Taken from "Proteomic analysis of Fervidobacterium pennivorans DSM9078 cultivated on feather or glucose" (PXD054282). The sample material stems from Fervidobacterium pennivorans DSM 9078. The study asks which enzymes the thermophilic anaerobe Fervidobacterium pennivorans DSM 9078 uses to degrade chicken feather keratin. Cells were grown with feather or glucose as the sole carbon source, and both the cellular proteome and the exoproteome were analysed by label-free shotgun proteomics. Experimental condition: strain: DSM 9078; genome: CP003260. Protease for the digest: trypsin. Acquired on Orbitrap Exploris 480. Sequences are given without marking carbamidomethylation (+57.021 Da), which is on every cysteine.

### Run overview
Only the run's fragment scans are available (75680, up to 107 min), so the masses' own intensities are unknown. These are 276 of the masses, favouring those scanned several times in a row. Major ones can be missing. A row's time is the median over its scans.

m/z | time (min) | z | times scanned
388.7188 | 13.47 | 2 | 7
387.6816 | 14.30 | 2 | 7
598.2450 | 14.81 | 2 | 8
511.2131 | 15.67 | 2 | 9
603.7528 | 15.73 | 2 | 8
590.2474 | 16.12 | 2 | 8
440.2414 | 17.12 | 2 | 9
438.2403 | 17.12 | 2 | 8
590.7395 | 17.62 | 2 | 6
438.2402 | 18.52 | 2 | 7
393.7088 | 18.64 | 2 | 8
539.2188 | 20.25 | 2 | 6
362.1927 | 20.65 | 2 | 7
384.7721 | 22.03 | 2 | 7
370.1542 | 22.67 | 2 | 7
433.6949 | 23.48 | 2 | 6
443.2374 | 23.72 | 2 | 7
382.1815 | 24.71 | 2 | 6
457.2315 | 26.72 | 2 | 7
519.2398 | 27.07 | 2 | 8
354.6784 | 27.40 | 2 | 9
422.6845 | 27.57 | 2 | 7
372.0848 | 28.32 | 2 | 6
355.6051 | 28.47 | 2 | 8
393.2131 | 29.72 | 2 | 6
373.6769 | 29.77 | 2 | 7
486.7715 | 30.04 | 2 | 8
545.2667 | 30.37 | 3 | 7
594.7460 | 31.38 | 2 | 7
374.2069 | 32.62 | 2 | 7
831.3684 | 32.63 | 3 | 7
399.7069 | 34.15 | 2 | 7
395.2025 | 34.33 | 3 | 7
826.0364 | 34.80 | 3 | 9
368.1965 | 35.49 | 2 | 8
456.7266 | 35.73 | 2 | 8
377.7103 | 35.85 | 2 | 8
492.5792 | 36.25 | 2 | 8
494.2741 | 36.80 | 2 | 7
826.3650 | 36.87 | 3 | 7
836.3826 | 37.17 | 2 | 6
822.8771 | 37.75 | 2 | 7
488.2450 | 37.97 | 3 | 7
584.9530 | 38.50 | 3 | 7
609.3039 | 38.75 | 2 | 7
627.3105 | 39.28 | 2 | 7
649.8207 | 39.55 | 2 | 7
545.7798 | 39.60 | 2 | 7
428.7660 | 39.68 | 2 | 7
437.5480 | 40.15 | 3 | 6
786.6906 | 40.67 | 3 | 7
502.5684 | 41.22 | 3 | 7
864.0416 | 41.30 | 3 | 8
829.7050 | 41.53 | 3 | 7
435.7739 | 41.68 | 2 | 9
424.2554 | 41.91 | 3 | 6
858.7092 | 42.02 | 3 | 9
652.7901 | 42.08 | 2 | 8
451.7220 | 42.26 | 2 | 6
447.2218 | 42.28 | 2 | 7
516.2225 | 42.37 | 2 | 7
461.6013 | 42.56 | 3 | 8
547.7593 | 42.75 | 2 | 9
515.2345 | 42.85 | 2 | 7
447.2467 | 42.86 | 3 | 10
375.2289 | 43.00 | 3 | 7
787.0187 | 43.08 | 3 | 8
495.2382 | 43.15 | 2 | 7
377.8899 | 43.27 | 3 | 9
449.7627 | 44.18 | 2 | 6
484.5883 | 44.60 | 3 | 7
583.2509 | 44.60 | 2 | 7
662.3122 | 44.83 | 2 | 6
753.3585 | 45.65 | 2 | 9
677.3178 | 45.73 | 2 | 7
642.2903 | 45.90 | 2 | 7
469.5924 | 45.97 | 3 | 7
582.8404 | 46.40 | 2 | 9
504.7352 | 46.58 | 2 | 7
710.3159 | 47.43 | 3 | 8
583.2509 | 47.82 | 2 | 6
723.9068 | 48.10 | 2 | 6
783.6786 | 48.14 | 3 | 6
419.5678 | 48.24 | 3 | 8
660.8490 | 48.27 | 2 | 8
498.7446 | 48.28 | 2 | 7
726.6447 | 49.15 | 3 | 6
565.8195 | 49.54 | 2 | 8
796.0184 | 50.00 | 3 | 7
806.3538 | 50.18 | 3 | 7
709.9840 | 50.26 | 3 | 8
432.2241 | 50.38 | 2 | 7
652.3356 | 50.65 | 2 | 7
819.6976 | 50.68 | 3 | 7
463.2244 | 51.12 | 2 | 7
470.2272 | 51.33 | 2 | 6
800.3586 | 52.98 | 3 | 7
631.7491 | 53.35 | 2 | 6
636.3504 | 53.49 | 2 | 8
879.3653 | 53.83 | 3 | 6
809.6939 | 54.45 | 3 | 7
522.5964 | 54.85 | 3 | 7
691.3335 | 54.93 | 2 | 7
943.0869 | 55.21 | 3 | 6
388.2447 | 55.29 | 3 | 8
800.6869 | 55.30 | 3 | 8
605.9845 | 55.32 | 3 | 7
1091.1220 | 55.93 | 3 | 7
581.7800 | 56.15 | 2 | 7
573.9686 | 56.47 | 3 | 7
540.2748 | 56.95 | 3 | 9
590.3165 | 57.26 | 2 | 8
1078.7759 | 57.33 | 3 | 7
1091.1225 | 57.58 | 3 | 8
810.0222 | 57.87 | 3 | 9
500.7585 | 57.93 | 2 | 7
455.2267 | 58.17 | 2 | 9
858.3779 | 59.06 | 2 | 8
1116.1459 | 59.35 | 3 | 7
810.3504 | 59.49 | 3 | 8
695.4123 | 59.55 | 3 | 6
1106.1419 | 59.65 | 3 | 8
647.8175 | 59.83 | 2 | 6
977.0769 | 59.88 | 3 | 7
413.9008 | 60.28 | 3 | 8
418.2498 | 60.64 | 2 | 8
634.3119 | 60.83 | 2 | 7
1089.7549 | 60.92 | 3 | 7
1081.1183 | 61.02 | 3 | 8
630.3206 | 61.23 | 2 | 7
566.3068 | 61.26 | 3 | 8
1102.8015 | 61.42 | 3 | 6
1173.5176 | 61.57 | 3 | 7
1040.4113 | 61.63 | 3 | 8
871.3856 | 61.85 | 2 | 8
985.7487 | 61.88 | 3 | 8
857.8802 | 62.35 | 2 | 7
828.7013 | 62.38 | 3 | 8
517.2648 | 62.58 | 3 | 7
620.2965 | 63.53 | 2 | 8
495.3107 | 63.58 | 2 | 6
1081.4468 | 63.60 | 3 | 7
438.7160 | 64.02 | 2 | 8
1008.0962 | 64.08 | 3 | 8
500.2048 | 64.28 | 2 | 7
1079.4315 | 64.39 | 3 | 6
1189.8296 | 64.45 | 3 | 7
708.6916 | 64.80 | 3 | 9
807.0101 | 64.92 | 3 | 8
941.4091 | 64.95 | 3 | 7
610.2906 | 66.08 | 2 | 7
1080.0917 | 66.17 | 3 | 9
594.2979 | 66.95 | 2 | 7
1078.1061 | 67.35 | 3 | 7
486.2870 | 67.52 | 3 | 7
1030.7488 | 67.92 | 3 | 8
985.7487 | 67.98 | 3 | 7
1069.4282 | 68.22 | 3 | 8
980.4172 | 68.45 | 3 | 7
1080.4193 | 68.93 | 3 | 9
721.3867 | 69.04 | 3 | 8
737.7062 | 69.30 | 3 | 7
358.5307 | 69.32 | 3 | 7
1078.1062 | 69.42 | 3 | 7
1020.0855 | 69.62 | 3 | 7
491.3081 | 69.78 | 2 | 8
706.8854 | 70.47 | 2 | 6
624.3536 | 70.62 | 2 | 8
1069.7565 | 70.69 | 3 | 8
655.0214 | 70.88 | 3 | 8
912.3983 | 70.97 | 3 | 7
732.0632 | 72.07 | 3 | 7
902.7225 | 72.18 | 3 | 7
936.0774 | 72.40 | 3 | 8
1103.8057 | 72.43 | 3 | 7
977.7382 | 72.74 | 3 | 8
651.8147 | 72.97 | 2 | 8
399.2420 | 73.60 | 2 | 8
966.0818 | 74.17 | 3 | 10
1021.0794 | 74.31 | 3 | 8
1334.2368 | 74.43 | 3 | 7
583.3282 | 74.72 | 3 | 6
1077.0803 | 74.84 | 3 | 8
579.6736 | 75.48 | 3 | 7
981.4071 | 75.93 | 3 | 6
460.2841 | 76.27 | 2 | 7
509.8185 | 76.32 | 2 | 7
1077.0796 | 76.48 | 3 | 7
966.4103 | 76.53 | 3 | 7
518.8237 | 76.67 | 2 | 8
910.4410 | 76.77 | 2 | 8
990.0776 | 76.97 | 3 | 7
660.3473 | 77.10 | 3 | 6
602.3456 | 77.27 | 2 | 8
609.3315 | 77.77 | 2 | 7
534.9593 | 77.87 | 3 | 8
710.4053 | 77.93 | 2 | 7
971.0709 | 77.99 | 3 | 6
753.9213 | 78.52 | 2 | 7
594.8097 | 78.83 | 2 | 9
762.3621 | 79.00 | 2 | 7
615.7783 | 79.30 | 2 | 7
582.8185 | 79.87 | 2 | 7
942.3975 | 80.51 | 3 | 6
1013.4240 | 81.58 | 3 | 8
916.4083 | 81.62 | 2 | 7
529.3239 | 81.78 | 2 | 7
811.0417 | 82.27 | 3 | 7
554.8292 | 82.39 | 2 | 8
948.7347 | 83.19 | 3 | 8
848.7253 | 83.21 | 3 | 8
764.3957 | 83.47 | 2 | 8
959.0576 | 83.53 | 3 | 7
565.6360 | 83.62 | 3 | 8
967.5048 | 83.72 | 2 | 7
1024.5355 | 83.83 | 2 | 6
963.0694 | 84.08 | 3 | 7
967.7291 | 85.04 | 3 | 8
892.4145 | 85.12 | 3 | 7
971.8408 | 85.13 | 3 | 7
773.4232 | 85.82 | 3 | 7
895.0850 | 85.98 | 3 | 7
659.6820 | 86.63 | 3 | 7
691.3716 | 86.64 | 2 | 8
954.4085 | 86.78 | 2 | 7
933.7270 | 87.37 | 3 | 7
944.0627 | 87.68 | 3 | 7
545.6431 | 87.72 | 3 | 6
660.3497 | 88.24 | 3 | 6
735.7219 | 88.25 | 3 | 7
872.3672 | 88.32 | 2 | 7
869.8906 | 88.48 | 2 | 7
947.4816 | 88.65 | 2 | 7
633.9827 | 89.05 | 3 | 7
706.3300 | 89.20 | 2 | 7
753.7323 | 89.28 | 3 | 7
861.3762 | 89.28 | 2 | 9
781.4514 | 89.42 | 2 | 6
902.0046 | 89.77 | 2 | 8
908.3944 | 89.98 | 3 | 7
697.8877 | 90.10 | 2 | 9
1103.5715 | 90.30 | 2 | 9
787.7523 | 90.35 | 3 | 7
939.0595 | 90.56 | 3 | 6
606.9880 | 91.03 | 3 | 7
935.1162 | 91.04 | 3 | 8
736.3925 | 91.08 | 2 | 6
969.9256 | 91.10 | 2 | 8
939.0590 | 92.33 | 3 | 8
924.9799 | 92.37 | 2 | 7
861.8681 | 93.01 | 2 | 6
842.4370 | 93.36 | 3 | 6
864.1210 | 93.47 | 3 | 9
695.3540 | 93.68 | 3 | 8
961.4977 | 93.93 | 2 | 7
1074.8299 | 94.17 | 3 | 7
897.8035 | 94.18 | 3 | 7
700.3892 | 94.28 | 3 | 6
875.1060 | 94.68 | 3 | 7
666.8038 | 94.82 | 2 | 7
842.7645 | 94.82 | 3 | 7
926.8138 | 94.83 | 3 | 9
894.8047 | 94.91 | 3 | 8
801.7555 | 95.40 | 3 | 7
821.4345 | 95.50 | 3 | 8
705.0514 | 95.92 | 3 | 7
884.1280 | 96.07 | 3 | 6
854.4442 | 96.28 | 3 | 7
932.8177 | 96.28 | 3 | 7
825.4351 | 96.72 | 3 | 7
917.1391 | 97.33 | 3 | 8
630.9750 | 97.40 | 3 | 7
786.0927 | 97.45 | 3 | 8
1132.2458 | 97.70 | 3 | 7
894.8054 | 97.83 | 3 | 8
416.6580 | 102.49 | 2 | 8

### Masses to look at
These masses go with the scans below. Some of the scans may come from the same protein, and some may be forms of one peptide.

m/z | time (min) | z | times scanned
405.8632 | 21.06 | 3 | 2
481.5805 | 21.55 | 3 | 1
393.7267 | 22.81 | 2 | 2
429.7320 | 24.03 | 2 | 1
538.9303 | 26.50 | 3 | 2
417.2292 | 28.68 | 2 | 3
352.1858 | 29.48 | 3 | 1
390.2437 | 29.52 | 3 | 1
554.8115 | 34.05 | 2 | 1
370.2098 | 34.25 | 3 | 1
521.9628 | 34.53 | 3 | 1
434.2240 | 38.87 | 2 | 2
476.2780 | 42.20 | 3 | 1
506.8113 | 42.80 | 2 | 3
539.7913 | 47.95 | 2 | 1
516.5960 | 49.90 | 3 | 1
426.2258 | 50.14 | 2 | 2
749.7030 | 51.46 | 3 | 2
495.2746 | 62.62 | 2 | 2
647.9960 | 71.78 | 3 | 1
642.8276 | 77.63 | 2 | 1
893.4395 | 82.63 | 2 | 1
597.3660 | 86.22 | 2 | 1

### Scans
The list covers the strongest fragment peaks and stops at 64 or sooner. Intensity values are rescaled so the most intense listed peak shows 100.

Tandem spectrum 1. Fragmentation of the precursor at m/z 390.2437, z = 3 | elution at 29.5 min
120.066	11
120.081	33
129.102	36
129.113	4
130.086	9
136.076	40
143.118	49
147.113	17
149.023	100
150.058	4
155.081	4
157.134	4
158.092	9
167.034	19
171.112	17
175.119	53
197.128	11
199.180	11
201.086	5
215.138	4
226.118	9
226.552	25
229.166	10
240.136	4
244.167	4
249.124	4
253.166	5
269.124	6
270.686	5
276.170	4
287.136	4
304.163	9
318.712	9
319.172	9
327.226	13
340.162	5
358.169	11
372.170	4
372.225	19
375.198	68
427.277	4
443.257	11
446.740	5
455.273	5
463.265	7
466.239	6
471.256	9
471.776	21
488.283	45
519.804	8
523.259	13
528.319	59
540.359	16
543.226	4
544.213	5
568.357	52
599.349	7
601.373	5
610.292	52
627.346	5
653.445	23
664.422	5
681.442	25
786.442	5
Ions assigned: 175.119 [y1], 304.163 [y2], 375.198 [y3], 488.283 [y4], 601.373 [y5], 786.442 [y7], 471.776 [y8^2], 528.319 [y9^2], 568.357 [b5], 681.442 [b6], 158.092 [y1-NH3], 287.136 [y2-NH3], 358.169 [y3-NH3], 471.256 [y4-NH3], 463.265 [y8-NH3^2], 519.804 [y9-NH3^2], 276.170 [b5-NH3^2], 199.180 [a2], 540.359 [a5], 653.445 [a6], 455.273 [int. IRGQ], 129.113 [imm R]
Interpretation: IIRGQILAER
Confidence: confident
Competing matches: none
Source protein: ABC-type dipeptide/oligopeptide/nickel transport system, permease component (Ferpe_1839, H9UEE7)

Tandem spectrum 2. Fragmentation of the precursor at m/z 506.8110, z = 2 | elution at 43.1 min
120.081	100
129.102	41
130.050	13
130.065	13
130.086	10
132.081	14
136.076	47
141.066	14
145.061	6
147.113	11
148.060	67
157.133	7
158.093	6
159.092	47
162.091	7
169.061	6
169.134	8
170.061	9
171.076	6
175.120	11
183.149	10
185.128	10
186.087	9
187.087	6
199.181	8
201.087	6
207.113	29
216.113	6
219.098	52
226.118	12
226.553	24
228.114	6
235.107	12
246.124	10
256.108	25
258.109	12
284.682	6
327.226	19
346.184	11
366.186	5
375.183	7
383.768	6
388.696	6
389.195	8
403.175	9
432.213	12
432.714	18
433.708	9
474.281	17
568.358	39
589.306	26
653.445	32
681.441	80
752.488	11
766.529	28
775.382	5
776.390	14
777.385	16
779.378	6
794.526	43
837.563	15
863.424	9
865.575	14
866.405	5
Compared with scan 1, this peptide measures about 156.10 Da lighter. The peaks in common include that scan's b5 and b6. Moved by the same mass: that scan's y2 to 148.060 (y1 here), y3 to 219.098 (y2 here).
Ions assigned: 148.060 [y1], 219.098 [y2], 568.358 [b5], 284.682 [b5^2], 681.441 [b6], 794.526 [b7], 130.050 [y1-H2O], 201.087 [y2-H2O], 199.181 [a2], 653.445 [a6], 766.529 [a7]
Interpretation: IIRGQILAE
Confidence: confident
Competing matches: none
Source protein: ABC-type dipeptide/oligopeptide/nickel transport system, permease component (Ferpe_1839, H9UEE7)

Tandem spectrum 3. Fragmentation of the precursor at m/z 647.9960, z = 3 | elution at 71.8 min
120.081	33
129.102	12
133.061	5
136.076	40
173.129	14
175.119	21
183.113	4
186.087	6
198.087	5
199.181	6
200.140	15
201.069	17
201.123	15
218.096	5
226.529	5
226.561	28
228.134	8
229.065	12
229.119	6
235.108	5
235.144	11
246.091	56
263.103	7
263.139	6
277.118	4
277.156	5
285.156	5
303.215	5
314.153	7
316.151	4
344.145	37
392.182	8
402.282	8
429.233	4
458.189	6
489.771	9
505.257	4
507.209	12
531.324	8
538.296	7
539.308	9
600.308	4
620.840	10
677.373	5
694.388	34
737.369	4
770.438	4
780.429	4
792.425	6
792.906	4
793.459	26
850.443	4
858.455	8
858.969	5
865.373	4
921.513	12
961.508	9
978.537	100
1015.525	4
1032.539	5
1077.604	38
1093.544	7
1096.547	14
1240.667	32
Ions assigned: 175.119 [y1], 303.215 [y2], 402.282 [y3], 531.324 [y4], 694.388 [y5], 793.459 [y6], 921.513 [y7], 978.537 [y8], 489.771 [y8^2], 1077.604 [y9], 539.308 [y9^2], 1240.667 [y10], 620.840 [y10^2], 677.373 [y11^2], 246.091 [b2], 865.373 [b7], 961.508 [y8-NH3], 229.065 [b2-NH3], 218.096 [a2], 186.087 [int. GQ], 200.140 [int. NI-CO], 201.123 [int. ID-CO], 228.134 [int. NI], 229.119 [int. ID], 235.144 [int. YV-CO], 263.139 [int. YV], 277.156 [int. IY], 285.156 [int. VGQ], 344.145 [int. IDD], 392.182 [int. DIY], 458.189 [int. NIDD], 507.209 [int. DDIY], 136.076 [imm Y]
Interpretation: MNIDDIYVGQVYEVKR
Confidence: confident
Competing matches: none
Source protein: Acyl dehydratase (Ferpe_0542, H9UAY7)

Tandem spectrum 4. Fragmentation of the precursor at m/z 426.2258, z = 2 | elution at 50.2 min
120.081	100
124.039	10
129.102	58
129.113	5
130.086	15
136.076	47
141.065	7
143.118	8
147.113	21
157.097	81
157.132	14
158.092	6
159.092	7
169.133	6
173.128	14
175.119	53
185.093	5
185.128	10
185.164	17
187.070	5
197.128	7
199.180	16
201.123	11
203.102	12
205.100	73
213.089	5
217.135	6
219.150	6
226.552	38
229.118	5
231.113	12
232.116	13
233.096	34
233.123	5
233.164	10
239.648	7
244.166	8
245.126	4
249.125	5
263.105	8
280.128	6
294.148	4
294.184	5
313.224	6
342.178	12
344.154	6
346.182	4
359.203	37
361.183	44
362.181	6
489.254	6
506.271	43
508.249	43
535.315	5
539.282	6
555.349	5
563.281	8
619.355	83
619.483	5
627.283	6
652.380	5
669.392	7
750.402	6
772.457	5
Ions assigned: 175.119 [y1], 359.203 [y3], 506.271 [y4], 619.355 [y5], 750.402 [y6], 233.096 [b2], 346.182 [b3], 158.092 [y1-NH3], 245.126 [y2-NH3], 342.178 [y3-NH3], 205.100 [a2], 157.097 [int. PS-CO], 185.093 [int. PS], 489.254 [int. MLFP], 120.081 [imm F], 129.113 [imm R]
Interpretation: TMLFPSR
Confidence: confident
Competing matches: none
Source protein: ABC-type dipeptide/oligopeptide/nickel transport system, permease component (Ferpe_1839, H9UEE7)

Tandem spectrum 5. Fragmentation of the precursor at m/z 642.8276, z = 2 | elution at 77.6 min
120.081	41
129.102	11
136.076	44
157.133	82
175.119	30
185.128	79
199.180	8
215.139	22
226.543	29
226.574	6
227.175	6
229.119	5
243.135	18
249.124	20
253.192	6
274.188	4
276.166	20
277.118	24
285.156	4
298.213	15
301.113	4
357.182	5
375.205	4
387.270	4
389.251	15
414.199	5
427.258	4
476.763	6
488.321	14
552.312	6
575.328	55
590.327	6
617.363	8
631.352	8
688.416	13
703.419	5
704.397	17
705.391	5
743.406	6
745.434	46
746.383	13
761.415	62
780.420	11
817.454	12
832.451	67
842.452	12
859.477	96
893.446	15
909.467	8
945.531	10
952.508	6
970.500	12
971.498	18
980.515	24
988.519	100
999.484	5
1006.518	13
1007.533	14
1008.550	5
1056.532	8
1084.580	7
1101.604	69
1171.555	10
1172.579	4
Ions assigned: 175.119 [y1], 276.166 [y2], 389.251 [y3], 552.312 [y4], 780.420 [y6], 909.467 [y7], 1056.532 [y8], 1171.555 [y9], 229.119 [b2], 120.081 [imm F], 136.076 [imm Y]
Interpretation: IDFEEVYLTR
Confidence: probable
Competing matches: none
Source protein: ABC-type dipeptide/oligopeptide/nickel transport system, permease component (Ferpe_1839, H9UEE7)

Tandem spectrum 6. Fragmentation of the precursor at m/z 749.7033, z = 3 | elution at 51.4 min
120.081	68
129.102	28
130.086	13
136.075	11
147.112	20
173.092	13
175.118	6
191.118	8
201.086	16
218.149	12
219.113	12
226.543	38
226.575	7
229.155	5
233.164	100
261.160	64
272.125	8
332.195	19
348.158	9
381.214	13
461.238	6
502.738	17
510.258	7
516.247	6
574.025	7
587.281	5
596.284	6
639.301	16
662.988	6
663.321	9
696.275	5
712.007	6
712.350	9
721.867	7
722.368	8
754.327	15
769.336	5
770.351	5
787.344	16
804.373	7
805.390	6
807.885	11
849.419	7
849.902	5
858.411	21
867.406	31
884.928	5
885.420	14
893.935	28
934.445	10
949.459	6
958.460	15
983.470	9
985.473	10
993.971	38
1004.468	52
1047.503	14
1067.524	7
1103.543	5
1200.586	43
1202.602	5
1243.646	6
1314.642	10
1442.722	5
Ions assigned: 147.112 [y1], 218.149 [y2], 381.214 [y3], 510.258 [y4], 639.301 [y5], 754.327 [y6], 867.406 [y7], 1004.468 [y8], 502.738 [y8^2], 1103.543 [y9], 1200.586 [y10], 1314.642 [y11], 1442.722 [y12], 721.867 [y12^2], 807.885 [y14^2], 858.411 [y15^2], 893.935 [y16^2], 958.460 [y17^2], 993.971 [y18^2], 662.988 [y18^3], 1067.524 [y19^2], 712.007 [y19^3], 261.160 [b2], 332.195 [b3], 461.238 [b4], 1047.503 [b10], 1243.646 [b12], 129.102 [y1-H2O], 130.086 [y1-NH3], 849.419 [y15-H2O^2], 849.902 [y15-NH3^2], 884.928 [y16-H2O^2], 885.420 [y16-NH3^2], 949.459 [y17-H2O^2], 985.473 [y18-NH3^2], 233.164 [a2], 173.092 [int. AT], 191.118 [int. FA-CO], 201.086 [int. AE], 219.113 [int. FA], 272.125 [int. AEA], 120.081 [imm F], 136.075 [imm Y], 663.321 [y18^3 M+1], 722.368 [y12^2 M+1]
Interpretation: LFAEATGDKNPVHLDEEYAK
Confidence: confident
Competing matches: none
Source protein: Acyl dehydratase (Ferpe_0542, H9UAY7)

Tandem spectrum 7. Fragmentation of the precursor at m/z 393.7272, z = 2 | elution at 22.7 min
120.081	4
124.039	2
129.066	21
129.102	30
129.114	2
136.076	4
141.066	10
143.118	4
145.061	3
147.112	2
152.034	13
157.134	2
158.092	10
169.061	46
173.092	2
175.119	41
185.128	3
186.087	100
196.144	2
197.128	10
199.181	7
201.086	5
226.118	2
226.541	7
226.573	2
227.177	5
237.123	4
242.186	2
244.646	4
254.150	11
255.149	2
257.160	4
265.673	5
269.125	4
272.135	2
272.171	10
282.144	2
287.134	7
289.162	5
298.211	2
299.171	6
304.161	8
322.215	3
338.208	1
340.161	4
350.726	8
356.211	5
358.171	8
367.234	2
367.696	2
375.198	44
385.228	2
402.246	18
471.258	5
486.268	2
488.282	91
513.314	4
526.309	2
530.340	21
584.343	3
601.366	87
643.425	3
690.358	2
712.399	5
Compared with scan 1, this peptide measures about 382.27 Da lighter. Recurring here: that scan's y1, y2, y3, y4 and y5. Shifted by that mass: that scan's b5 to 186.087 (b2 here), b6 to 299.171 (b3 here).
Ions assigned: 175.119 [y1], 304.161 [y2], 375.198 [y3], 488.282 [y4], 244.646 [y4^2], 601.366 [y5], 186.087 [b2], 299.171 [b3], 287.134 [y2-NH3], 358.171 [y3-NH3], 471.258 [y4-NH3], 584.343 [y5-NH3], 712.399 [y6-NH3], 356.211 [y6-H2O^2], 169.061 [b2-NH3], 282.144 [b3-NH3], 158.092 [a2], 157.134 [int. LA-CO], 173.092 [int. AE-CO], 185.128 [int. LA], 199.181 [int. IL-CO], 201.086 [int. AE], 227.177 [int. IL], 298.211 [int. ILA], 129.114 [imm R]
Interpretation: GQILAER
Confidence: probable
Competing matches: none
Source protein: ABC-type dipeptide/oligopeptide/nickel transport system, permease component (Ferpe_1839, H9UEE7)

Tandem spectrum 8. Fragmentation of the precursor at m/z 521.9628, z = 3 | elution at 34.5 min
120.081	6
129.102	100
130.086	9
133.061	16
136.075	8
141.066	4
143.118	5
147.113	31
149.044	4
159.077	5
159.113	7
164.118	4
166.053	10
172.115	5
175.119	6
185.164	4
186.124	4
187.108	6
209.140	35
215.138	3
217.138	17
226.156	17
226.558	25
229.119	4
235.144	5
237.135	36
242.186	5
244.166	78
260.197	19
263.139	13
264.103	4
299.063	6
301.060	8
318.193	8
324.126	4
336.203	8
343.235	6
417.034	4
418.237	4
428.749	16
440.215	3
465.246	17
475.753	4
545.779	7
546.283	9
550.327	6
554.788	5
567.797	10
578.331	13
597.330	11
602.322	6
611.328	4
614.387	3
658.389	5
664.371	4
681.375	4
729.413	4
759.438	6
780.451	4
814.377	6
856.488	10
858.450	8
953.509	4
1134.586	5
Ions assigned: 147.113 [y1], 244.166 [y2], 343.235 [y3], 614.387 [y6], 729.413 [y7], 858.450 [y8], 550.327 [y10^2], 664.371 [y12^2], 237.135 [b2], 336.203 [b3], 465.246 [b4], 578.331 [b5], 418.237 [b7^2], 475.753 [b8^2], 554.788 [b10^2], 611.328 [b11^2], 129.102 [y1-H2O], 130.086 [y1-NH3], 226.156 [y2-H2O], 318.193 [b3-H2O], 545.779 [b10-H2O^2], 602.322 [b11-H2O^2], 209.140 [a2], 141.066 [int. GT-H2O], 159.077 [int. GT], 215.138 [int. TI], 229.119 [int. VE], 242.186 [int. IK], 546.283 [b10-H2O^2 M+1]
Interpretation: HVVEIKEDGTIVPK
Confidence: confident
Competing matches: none
Source protein: ABC-type dipeptide/oligopeptide/nickel transport system, permease component (Ferpe_1839, H9UEE7)

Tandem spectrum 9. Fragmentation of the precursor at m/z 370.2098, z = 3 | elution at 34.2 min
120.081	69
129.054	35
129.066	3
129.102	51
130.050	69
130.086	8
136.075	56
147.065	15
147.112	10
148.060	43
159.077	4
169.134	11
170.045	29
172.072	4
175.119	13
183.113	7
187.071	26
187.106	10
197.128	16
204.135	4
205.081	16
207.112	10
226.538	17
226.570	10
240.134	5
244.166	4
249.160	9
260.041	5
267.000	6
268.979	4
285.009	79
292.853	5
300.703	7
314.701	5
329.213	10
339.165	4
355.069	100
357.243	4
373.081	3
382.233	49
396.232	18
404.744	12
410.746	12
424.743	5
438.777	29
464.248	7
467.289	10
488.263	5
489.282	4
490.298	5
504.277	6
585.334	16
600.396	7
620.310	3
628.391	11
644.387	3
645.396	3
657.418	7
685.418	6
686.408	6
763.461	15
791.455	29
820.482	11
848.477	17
Ions assigned: 148.060 [y1], 205.081 [y2], 628.391 [b5], 314.701 [b5^2], 791.455 [b6], 396.232 [b6^2], 130.050 [y1-H2O], 187.071 [y2-H2O], 600.396 [a5], 763.461 [a6], 120.081 [imm F], 136.075 [imm Y]
Interpretation: FKRPVYIGE
Confidence: probable
Competing matches: none
Source protein: Acyl dehydratase (Ferpe_0542, H9UAY7)

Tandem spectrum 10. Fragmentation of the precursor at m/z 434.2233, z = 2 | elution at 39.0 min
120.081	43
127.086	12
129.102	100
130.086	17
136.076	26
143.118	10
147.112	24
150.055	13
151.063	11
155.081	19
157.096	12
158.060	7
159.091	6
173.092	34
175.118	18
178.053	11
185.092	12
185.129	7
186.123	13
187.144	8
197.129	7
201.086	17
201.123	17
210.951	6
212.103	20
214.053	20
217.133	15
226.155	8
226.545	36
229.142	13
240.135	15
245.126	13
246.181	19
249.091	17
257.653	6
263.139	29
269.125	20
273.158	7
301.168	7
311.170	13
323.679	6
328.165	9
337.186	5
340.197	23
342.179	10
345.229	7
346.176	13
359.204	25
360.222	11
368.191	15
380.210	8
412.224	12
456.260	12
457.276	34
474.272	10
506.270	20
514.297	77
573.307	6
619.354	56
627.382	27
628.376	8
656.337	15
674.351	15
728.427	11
Against scan 4, the neutral mass is about 16.00 Da heavier. Shared peaks include that scan's y1, y3, y4 and y5. Moved by the same mass: scan 4's b2 to 249.091.
Ions assigned: 175.118 [y1], 359.204 [y3], 506.270 [y4], 619.354 [y5], 249.091 [b2], 245.126 [y2-NH3], 342.179 [y3-NH3], 185.092 [b2-CH4SO], 120.081 [imm F]
Interpretation: TM[+15.9949]LFPSR
Confidence: confident
Competing matches: none
Source protein: ABC-type dipeptide/oligopeptide/nickel transport system, permease component (Ferpe_1839, H9UEE7)

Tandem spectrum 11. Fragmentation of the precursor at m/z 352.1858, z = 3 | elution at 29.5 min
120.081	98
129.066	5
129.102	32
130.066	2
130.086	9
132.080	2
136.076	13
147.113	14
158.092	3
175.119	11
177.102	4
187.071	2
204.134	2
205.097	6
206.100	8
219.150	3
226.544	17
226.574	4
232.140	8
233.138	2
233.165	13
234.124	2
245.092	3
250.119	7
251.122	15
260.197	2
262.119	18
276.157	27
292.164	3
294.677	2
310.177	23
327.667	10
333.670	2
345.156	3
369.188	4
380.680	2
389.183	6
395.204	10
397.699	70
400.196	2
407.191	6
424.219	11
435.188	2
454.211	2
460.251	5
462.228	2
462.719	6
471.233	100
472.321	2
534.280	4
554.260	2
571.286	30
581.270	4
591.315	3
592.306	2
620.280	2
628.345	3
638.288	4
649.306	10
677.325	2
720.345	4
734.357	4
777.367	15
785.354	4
Ions assigned: 175.119 [y1], 232.140 [y2], 395.204 [y3], 276.157 [y4^2], 333.670 [y5^2], 369.188 [y6^2], 397.699 [y7^2], 471.233 [y8^2], 158.092 [y1-NH3], 534.280 [y4-NH3], 649.306 [y5-NH3], 720.345 [y6-NH3], 777.367 [y7-NH3], 389.183 [y7-NH3^2], 462.228 [y8-H2O^2], 462.719 [y8-NH3^2], 233.165 [a2], 129.066 [int. GA], 177.102 [int. FG-CO], 187.071 [int. AD], 205.097 [int. FG], 400.196 [int. GADR], 120.081 [imm F], 136.076 [imm Y]
Interpretation: IFGADRYGR
Confidence: confident
Competing matches: none
Source protein: ABC-type dipeptide/oligopeptide/nickel transport system, permease component (Ferpe_1839, H9UEE7)

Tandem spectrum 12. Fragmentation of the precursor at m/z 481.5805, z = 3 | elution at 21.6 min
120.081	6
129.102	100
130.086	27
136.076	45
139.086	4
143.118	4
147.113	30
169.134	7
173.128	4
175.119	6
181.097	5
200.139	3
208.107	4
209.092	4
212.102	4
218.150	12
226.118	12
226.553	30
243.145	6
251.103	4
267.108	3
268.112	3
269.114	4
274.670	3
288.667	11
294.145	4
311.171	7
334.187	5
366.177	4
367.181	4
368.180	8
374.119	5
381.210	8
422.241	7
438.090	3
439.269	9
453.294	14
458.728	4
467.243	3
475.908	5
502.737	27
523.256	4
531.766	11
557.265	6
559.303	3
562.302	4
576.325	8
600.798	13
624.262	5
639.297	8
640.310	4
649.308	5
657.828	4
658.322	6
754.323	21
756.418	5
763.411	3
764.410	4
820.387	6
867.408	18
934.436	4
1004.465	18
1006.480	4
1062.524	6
Against scan 6, the neutral mass is about 804.37 Da lighter. The peaks in common include scan 6's y1, y2, y3, y5, y6, y7, y8 and y8^2. Moved by the same mass: that scan's b12 to 439.269 (b4 here).
Ions assigned: 147.113 [y1], 218.150 [y2], 381.210 [y3], 639.297 [y5], 754.323 [y6], 867.408 [y7], 1004.465 [y8], 502.737 [y8^2], 600.798 [y10^2], 657.828 [y11^2], 243.145 [b2], 439.269 [b4], 576.325 [b5], 288.667 [b5^2], 467.243 [b8^2], 1062.524 [b9], 531.766 [b9^2], 129.102 [y1-H2O], 130.086 [y1-NH3], 200.139 [y2-H2O], 649.308 [y11-NH3^2], 226.118 [b2-NH3], 422.241 [b4-NH3], 559.303 [b5-NH3], 458.728 [b8-NH3^2], 523.256 [b9-NH3^2], 640.310 [b11-NH3^2], 475.908 [precursor-NH3^3], 212.102 [int. NP], 311.171 [int. NPV], 334.187 [int. PVH], 366.177 [int. HLD], 374.119 [int. DEE], 562.302 [int. PVHLD], 136.076 [imm Y]
Interpretation: KNPVHLDEEYAK
Confidence: confident
Competing matches: none
Source protein: Acyl dehydratase (Ferpe_0542, H9UAY7)

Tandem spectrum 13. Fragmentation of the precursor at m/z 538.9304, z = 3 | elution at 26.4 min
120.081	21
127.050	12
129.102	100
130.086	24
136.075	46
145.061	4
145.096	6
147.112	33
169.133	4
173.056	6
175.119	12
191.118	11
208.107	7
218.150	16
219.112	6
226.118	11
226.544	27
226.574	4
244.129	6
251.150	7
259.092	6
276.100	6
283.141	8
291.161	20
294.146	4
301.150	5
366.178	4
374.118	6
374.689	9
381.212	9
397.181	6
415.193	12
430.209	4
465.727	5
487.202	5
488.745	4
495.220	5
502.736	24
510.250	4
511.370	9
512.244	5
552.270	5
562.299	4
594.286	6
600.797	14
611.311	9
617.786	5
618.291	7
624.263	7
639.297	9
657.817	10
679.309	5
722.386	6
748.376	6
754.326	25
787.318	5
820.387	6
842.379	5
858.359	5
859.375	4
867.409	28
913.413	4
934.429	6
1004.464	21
Against scan 12, this peptide measures about 172.05 Da heavier. Recurring here: scan 12's y3, y5, y6, y7, y8, y8^2, y10^2 and y11^2. Moved by the same mass, divided by the ion's charge: scan 12's b2 to 415.193 (b4 here), b4 to 611.311 (b6 here), b5 to 748.376 (b7 here), b5^2 to 374.689 (b7^2 here), b9^2 to 617.786 (b11^2 here).
Ions assigned: 147.112 [y1], 218.150 [y2], 381.212 [y3], 510.250 [y4], 639.297 [y5], 754.326 [y6], 867.409 [y7], 1004.464 [y8], 502.736 [y8^2], 552.270 [y9^2], 600.797 [y10^2], 657.817 [y11^2], 173.056 [b2], 301.150 [b3], 415.193 [b4], 512.244 [b5], 611.311 [b6], 748.376 [b7], 374.689 [b7^2], 488.745 [b9^2], 617.786 [b11^2], 129.102 [y1-H2O], 130.086 [y1-NH3], 283.141 [b3-H2O], 397.181 [b4-H2O], 495.220 [b5-NH3], 594.286 [b6-NH3], 366.178 [b7-NH3^2], 145.061 [a2], 244.129 [int. DK], 251.150 [int. HL], 259.092 [int. EE], 374.118 [int. DEE], 487.202 [int. LDEE], 562.299 [int. PVHLD], 136.075 [imm Y], 618.291 [b11^2 M+1]
Interpretation: GDKNPVHLDEEYAK
Confidence: confident
Competing matches: none
Source protein: Acyl dehydratase (Ferpe_0542, H9UAY7)

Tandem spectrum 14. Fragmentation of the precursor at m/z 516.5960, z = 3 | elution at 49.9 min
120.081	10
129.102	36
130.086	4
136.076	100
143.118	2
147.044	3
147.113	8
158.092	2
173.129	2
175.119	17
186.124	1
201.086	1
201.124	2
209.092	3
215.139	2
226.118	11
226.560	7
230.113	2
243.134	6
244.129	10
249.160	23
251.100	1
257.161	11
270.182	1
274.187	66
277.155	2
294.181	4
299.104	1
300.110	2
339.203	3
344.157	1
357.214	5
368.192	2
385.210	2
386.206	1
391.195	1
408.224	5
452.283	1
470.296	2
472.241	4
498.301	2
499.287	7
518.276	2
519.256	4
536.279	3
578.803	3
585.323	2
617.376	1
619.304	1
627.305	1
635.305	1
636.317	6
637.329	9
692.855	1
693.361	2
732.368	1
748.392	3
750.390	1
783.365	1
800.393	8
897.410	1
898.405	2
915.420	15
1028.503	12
Ions assigned: 147.113 [y1], 294.181 [y2], 408.224 [y3], 536.279 [y4], 637.329 [y5], 800.393 [y6], 915.420 [y7], 1028.503 [y8], 578.803 [y9^2], 386.206 [y9^3], 636.317 [y10^2], 692.855 [y11^2], 277.155 [b2], 748.392 [b6], 129.102 [y1-H2O], 130.086 [y1-NH3], 391.195 [y3-NH3], 519.256 [y4-NH3], 783.365 [y6-NH3], 897.410 [y7-H2O], 627.305 [y10-H2O^2], 249.160 [a2], 230.113 [int. TQ], 244.129 [int. DK], 344.157 [int. TQN], 357.214 [int. IDK], 470.296 [int. IDKL], 472.241 [int. DKLD], 120.081 [imm F], 136.076 [imm Y]
Interpretation: YIDKLDYTQNFK
Confidence: confident
Competing matches: none
Source protein: ABC-type dipeptide/oligopeptide/nickel transport system, permease component (Ferpe_1839, H9UEE7)

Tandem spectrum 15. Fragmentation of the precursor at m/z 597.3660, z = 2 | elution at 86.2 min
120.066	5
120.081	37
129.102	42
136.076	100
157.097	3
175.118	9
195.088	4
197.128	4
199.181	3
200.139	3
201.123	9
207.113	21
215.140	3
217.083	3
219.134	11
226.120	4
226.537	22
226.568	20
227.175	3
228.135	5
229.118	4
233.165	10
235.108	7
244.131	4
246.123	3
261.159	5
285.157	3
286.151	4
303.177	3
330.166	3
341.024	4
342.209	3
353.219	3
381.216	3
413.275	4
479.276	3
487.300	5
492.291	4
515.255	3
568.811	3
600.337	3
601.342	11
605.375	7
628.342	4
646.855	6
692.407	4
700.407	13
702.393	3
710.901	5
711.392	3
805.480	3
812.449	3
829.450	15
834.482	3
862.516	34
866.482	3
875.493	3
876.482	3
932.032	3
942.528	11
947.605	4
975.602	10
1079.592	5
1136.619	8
Ions assigned: 219.134 [y2], 492.291 [b5], 605.375 [b6], 692.407 [b7], 805.480 [b8], 862.516 [b9], 975.602 [b10], 201.123 [y2-H2O], 947.605 [a10]
Interpretation: IAHGILSLGIIS
Confidence: likely
Competing matches: none
Source protein: Acyl dehydratase (Ferpe_0542, H9UAY7), if the peptide is right

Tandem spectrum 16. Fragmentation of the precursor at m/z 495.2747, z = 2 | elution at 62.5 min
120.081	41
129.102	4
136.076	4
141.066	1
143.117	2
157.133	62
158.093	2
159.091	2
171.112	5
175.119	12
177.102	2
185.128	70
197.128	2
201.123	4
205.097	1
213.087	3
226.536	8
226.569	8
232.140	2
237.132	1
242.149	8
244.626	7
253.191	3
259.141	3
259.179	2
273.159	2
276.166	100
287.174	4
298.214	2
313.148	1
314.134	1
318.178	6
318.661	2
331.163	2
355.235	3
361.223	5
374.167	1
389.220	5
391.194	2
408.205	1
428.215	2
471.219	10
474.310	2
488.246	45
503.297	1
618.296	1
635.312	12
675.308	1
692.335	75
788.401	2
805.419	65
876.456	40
Ions assigned: 175.119 [y1], 276.166 [y2], 391.194 [y3], 488.246 [y4], 244.626 [y4^2], 635.312 [y5], 692.335 [y6], 805.419 [y7], 876.456 [y8], 185.128 [b2], 298.214 [b3], 355.235 [b4], 158.093 [y1-NH3], 259.141 [y2-NH3], 374.167 [y3-NH3], 471.219 [y4-NH3], 675.308 [y6-NH3], 157.133 [a2], 143.117 [int. LG-CO], 171.112 [int. LG], 177.102 [int. GF-CO], 205.097 [int. GF], 213.087 [int. PD], 242.149 [int. ALG], 314.134 [int. PDT], 318.178 [int. LGF], 389.220 [int. ALGF], 120.081 [imm F]
Interpretation: IALGFPDTR
Confidence: confident
Competing matches: none
Source protein: ABC-type dipeptide/oligopeptide/nickel transport system, permease component (Ferpe_1839, H9UEE7)

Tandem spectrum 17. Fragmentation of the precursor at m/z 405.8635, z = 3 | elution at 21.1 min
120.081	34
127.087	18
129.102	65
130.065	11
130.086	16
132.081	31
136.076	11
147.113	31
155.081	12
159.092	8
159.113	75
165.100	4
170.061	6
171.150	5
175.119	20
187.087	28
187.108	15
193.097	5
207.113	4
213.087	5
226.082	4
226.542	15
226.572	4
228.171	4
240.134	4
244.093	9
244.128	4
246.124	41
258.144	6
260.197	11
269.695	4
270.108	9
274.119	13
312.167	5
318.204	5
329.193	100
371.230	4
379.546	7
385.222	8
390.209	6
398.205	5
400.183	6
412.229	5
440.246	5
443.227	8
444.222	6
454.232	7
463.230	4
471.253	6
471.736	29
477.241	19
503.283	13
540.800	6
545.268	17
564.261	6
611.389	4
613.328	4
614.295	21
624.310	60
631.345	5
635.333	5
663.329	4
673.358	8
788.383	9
Ions assigned: 175.119 [y1], 329.193 [y3], 165.100 [y3^2], 444.222 [y4], 545.268 [y5], 673.358 [y6], 788.383 [y7], 443.227 [y8^2], 471.736 [y9^2], 274.119 [b2], 312.167 [y3-NH3], 246.124 [a2], 400.183 [precursor-NH3^3], 270.108 [int. GPD], 398.205 [int. GPDK], 159.092 [imm W]
Interpretation: SWGPDKTDPGR
Confidence: confident
Competing matches: none
Source protein: ABC-type dipeptide/oligopeptide/nickel transport system, permease component (Ferpe_1839, H9UEE7)

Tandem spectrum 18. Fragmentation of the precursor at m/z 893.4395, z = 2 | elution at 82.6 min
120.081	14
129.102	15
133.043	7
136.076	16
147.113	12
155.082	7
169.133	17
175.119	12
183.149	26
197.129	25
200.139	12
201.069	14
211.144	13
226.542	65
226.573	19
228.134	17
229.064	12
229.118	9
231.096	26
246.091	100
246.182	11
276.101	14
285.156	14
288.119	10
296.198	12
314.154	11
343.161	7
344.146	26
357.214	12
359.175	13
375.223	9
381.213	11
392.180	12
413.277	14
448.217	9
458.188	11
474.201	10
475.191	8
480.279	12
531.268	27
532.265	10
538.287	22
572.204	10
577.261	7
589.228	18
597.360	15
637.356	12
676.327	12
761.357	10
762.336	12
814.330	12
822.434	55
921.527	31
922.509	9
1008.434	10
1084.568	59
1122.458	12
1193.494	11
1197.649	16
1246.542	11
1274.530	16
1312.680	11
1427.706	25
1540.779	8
Compared with scan 3, the neutral mass is about 156.10 Da lighter. Recurring here: scan 3's b2. Shifted by that mass: that scan's y2 to 147.113 (y1 here), y3 to 246.182 (y2 here), y4 to 375.223 (y3 here), y5 to 538.287 (y4 here), y6 to 637.356 (y5 here).
Ions assigned: 147.113 [y1], 246.182 [y2], 375.223 [y3], 538.287 [y4], 637.356 [y5], 822.434 [y7], 1084.568 [y9], 1197.649 [y10], 1312.680 [y11], 1427.706 [y12], 1540.779 [y13], 246.091 [b2], 359.175 [b3], 474.201 [b4], 589.228 [b5], 129.102 [y1-H2O], 357.214 [y3-H2O], 229.064 [b2-NH3], 572.204 [b5-NH3], 285.156 [int. VGQ], 343.161 [int. NID], 344.146 [int. IDD], 392.180 [int. DIY], 448.217 [int. YVGQ], 458.188 [int. NIDD], 136.076 [imm Y]
Interpretation: MNIDDIYVGQVYEVK
Confidence: confident
Competing matches: none
Source protein: Acyl dehydratase (Ferpe_0542, H9UAY7)

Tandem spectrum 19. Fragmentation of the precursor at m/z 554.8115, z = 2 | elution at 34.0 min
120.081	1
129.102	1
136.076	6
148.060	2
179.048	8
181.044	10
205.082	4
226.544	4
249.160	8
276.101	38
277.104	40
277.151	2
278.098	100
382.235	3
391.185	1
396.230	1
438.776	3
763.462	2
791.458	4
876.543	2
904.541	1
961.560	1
Same neutral mass as scan 9, in a different charge state and at about the same time. Recurring here: that scan's b6, b6^2, y1 and y2.
Ions assigned: 148.060 [y1], 205.082 [y2], 791.458 [b6], 396.230 [b6^2], 904.541 [b7], 961.560 [b8], 763.462 [a6], 876.543 [a7], 120.081 [imm F], 136.076 [imm Y]
Interpretation: FKRPVYIGE
Confidence: likely
Competing matches: none
Source protein: Acyl dehydratase (Ferpe_0542, H9UAY7), if the peptide is right

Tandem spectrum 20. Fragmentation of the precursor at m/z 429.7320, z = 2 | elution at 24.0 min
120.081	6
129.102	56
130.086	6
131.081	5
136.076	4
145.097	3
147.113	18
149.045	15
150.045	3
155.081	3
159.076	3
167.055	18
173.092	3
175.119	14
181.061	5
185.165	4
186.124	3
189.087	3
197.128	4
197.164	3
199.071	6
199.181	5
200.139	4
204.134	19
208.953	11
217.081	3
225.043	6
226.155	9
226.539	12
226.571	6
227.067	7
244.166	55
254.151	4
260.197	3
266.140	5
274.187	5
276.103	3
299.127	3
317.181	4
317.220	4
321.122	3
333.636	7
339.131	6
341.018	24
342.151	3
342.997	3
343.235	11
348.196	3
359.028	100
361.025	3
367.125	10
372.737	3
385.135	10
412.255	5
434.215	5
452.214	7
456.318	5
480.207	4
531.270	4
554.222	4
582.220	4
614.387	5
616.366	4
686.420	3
Compared with scan 8, this peptide measures about 705.42 Da lighter. Recurring here: scan 8's y1, y2, y3 and y6.
Ions assigned: 147.113 [y1], 244.166 [y2], 343.235 [y3], 456.318 [y4], 614.387 [y6], 129.102 [y1-H2O], 130.086 [y1-NH3], 226.155 [y2-H2O], 227.067 [b2-H2O], 385.135 [b4-H2O], 217.081 [a2]
Interpretation: EDGTIVPK
Confidence: confident
Competing matches: none
Source protein: ABC-type dipeptide/oligopeptide/nickel transport system, permease component (Ferpe_1839, H9UEE7)

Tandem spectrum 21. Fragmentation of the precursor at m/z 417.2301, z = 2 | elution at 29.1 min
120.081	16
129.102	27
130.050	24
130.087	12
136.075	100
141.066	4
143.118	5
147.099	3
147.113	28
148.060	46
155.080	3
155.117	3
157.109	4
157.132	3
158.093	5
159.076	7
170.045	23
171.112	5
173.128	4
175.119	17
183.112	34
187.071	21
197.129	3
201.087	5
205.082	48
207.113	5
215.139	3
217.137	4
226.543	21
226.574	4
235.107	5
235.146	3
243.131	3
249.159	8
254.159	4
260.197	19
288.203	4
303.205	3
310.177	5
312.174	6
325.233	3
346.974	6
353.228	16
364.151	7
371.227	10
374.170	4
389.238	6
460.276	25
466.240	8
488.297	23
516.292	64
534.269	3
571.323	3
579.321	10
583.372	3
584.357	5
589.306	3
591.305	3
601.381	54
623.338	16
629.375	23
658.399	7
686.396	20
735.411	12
Relative to scan 9, the neutral mass is about 275.16 Da lighter. Recurring here: scan 9's y1 and y2. Shifted by that mass: scan 9's b5 to 353.228 (b3 here), b6 to 516.292 (b4 here).
Ions assigned: 148.060 [y1], 205.082 [y2], 254.159 [b2], 353.228 [b3], 516.292 [b4], 629.375 [b5], 686.396 [b6], 130.050 [y1-H2O], 187.071 [y2-H2O], 325.233 [a3], 488.297 [a4], 601.381 [a5], 658.399 [a6], 143.118 [int. IG-CO], 171.112 [int. IG], 197.129 [int. PV], 136.075 [imm Y]
Interpretation: RPVYIGE
Confidence: probable
Competing matches: none
Source protein: Acyl dehydratase (Ferpe_0542, H9UAY7)

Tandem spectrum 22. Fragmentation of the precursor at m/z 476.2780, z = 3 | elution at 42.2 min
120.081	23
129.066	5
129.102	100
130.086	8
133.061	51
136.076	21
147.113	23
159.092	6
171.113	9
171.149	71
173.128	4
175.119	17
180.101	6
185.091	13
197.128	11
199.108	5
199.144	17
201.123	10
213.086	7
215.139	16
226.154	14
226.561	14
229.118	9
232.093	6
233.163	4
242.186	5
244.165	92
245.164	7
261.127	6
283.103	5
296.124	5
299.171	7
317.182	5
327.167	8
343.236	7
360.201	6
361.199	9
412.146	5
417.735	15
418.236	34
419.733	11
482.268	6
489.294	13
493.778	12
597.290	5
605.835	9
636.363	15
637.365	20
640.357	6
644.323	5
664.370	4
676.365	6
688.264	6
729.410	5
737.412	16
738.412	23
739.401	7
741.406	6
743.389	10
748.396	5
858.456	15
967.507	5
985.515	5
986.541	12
Compared with scan 8, the neutral mass is about 137.05 Da lighter. The peaks in common include scan 8's y1, y2, y3, y7, y8 and y12^2. Shifted by that mass: scan 8's b3 to 199.144 (b2 here).
Ions assigned: 147.113 [y1], 244.165 [y2], 343.236 [y3], 729.410 [y7], 858.456 [y8], 986.541 [y9], 493.778 [y9^2], 664.370 [y12^2], 199.144 [b2], 129.102 [y1-H2O], 130.086 [y1-NH3], 226.154 [y2-H2O], 605.835 [y11-H2O^2], 171.149 [a2]
Interpretation: VVEIKEDGTIVPK
Confidence: confident
Competing matches: none
Source protein: ABC-type dipeptide/oligopeptide/nickel transport system, permease component (Ferpe_1839, H9UEE7)

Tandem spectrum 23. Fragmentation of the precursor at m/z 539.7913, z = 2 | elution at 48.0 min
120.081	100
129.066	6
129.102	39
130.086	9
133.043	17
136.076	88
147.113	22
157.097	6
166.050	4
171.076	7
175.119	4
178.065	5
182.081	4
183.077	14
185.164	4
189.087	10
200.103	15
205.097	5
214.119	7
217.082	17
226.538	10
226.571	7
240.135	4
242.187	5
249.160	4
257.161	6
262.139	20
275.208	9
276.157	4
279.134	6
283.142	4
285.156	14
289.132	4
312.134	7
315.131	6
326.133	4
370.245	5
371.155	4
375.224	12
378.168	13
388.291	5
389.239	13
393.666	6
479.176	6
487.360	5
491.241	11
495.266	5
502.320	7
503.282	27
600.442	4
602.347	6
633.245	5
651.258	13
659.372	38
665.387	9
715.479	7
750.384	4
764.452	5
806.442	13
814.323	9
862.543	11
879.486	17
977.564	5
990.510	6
Ions assigned: 147.113 [y1], 276.157 [y2], 389.239 [y3], 502.320 [y4], 665.387 [y5], 764.452 [y6], 879.486 [y7], 200.103 [b2], 315.131 [b3], 129.102 [y1-H2O], 130.086 [y1-NH3], 990.510 [y8-NH3], 495.266 [y8-H2O^2], 183.077 [b2-NH3], 378.168 [int. DVY], 136.076 [imm Y]
Interpretation: AQDVYILEK
Confidence: confident
Competing matches: none
Source protein: ABC-type dipeptide/oligopeptide/nickel transport system, permease component (Ferpe_1839, H9UEE7)

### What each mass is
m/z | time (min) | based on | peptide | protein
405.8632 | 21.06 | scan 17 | SWGPDKTDPGR | ABC-type dipeptide/oligopeptide/nickel transport system, permease component (H9UEE7)
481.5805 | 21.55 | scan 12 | KNPVHLDEEYAK | Acyl dehydratase (H9UAY7)
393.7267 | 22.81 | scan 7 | GQILAER | ABC-type dipeptide/oligopeptide/nickel transport system, permease component (H9UEE7)
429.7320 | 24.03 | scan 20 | EDGTIVPK | ABC-type dipeptide/oligopeptide/nickel transport system, permease component (H9UEE7)
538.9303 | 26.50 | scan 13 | GDKNPVHLDEEYAK | Acyl dehydratase (H9UAY7)
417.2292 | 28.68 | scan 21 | RPVYIGE | Acyl dehydratase (H9UAY7)
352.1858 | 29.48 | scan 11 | IFGADRYGR | ABC-type dipeptide/oligopeptide/nickel transport system, permease component (H9UEE7)
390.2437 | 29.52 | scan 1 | IIRGQILAER | ABC-type dipeptide/oligopeptide/nickel transport system, permease component (H9UEE7)
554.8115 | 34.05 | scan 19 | FKRPVYIGE (uncertain) | Acyl dehydratase (H9UAY7), if the peptide is right
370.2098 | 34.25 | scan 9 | FKRPVYIGE | Acyl dehydratase (H9UAY7)
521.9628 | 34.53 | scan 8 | HVVEIKEDGTIVPK | ABC-type dipeptide/oligopeptide/nickel transport system, permease component (H9UEE7)
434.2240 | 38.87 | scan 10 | TM[+15.9949]LFPSR | ABC-type dipeptide/oligopeptide/nickel transport system, permease component (H9UEE7)
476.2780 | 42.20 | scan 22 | VVEIKEDGTIVPK | ABC-type dipeptide/oligopeptide/nickel transport system, permease component (H9UEE7)
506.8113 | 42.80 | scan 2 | IIRGQILAE | ABC-type dipeptide/oligopeptide/nickel transport system, permease component (H9UEE7)
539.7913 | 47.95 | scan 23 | AQDVYILEK | ABC-type dipeptide/oligopeptide/nickel transport system, permease component (H9UEE7)
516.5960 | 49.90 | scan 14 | YIDKLDYTQNFK | ABC-type dipeptide/oligopeptide/nickel transport system, permease component (H9UEE7)
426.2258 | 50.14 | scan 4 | TMLFPSR | ABC-type dipeptide/oligopeptide/nickel transport system, permease component (H9UEE7)
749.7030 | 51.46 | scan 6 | LFAEATGDKNPVHLDEEYAK | Acyl dehydratase (H9UAY7)
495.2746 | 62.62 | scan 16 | IALGFPDTR | ABC-type dipeptide/oligopeptide/nickel transport system, permease component (H9UEE7)
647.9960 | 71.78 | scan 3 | MNIDDIYVGQVYEVKR | Acyl dehydratase (H9UAY7)
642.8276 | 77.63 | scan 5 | IDFEEVYLTR | ABC-type dipeptide/oligopeptide/nickel transport system, permease component (H9UEE7)
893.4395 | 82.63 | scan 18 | MNIDDIYVGQVYEVK | Acyl dehydratase (H9UAY7)
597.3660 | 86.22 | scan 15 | IAHGILSLGIIS (uncertain) | Acyl dehydratase (H9UAY7), if the peptide is right

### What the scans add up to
- Scans 1, 2, 4, 5, 7, 8, 10, 11, 14, 16, 17, 20, 22 and 23: 13 peptides of ABC-type dipeptide/oligopeptide/nickel transport system, permease component (Ferpe_1839, H9UEE7). These scans cover residues 27-36, 113-131, 148-161, 304-314, 344-352, 449-458, 467-475 and 528-536 of its 571 residues.
- Scans 3, 6, 9, 12, 13, 18 and 21: 7 peptides of Acyl dehydratase (Ferpe_0542, H9UAY7). These scans cover residues 1-16, 25-44 and 84-92 of its 133 residues. Scans 15 and 19 may belong here too.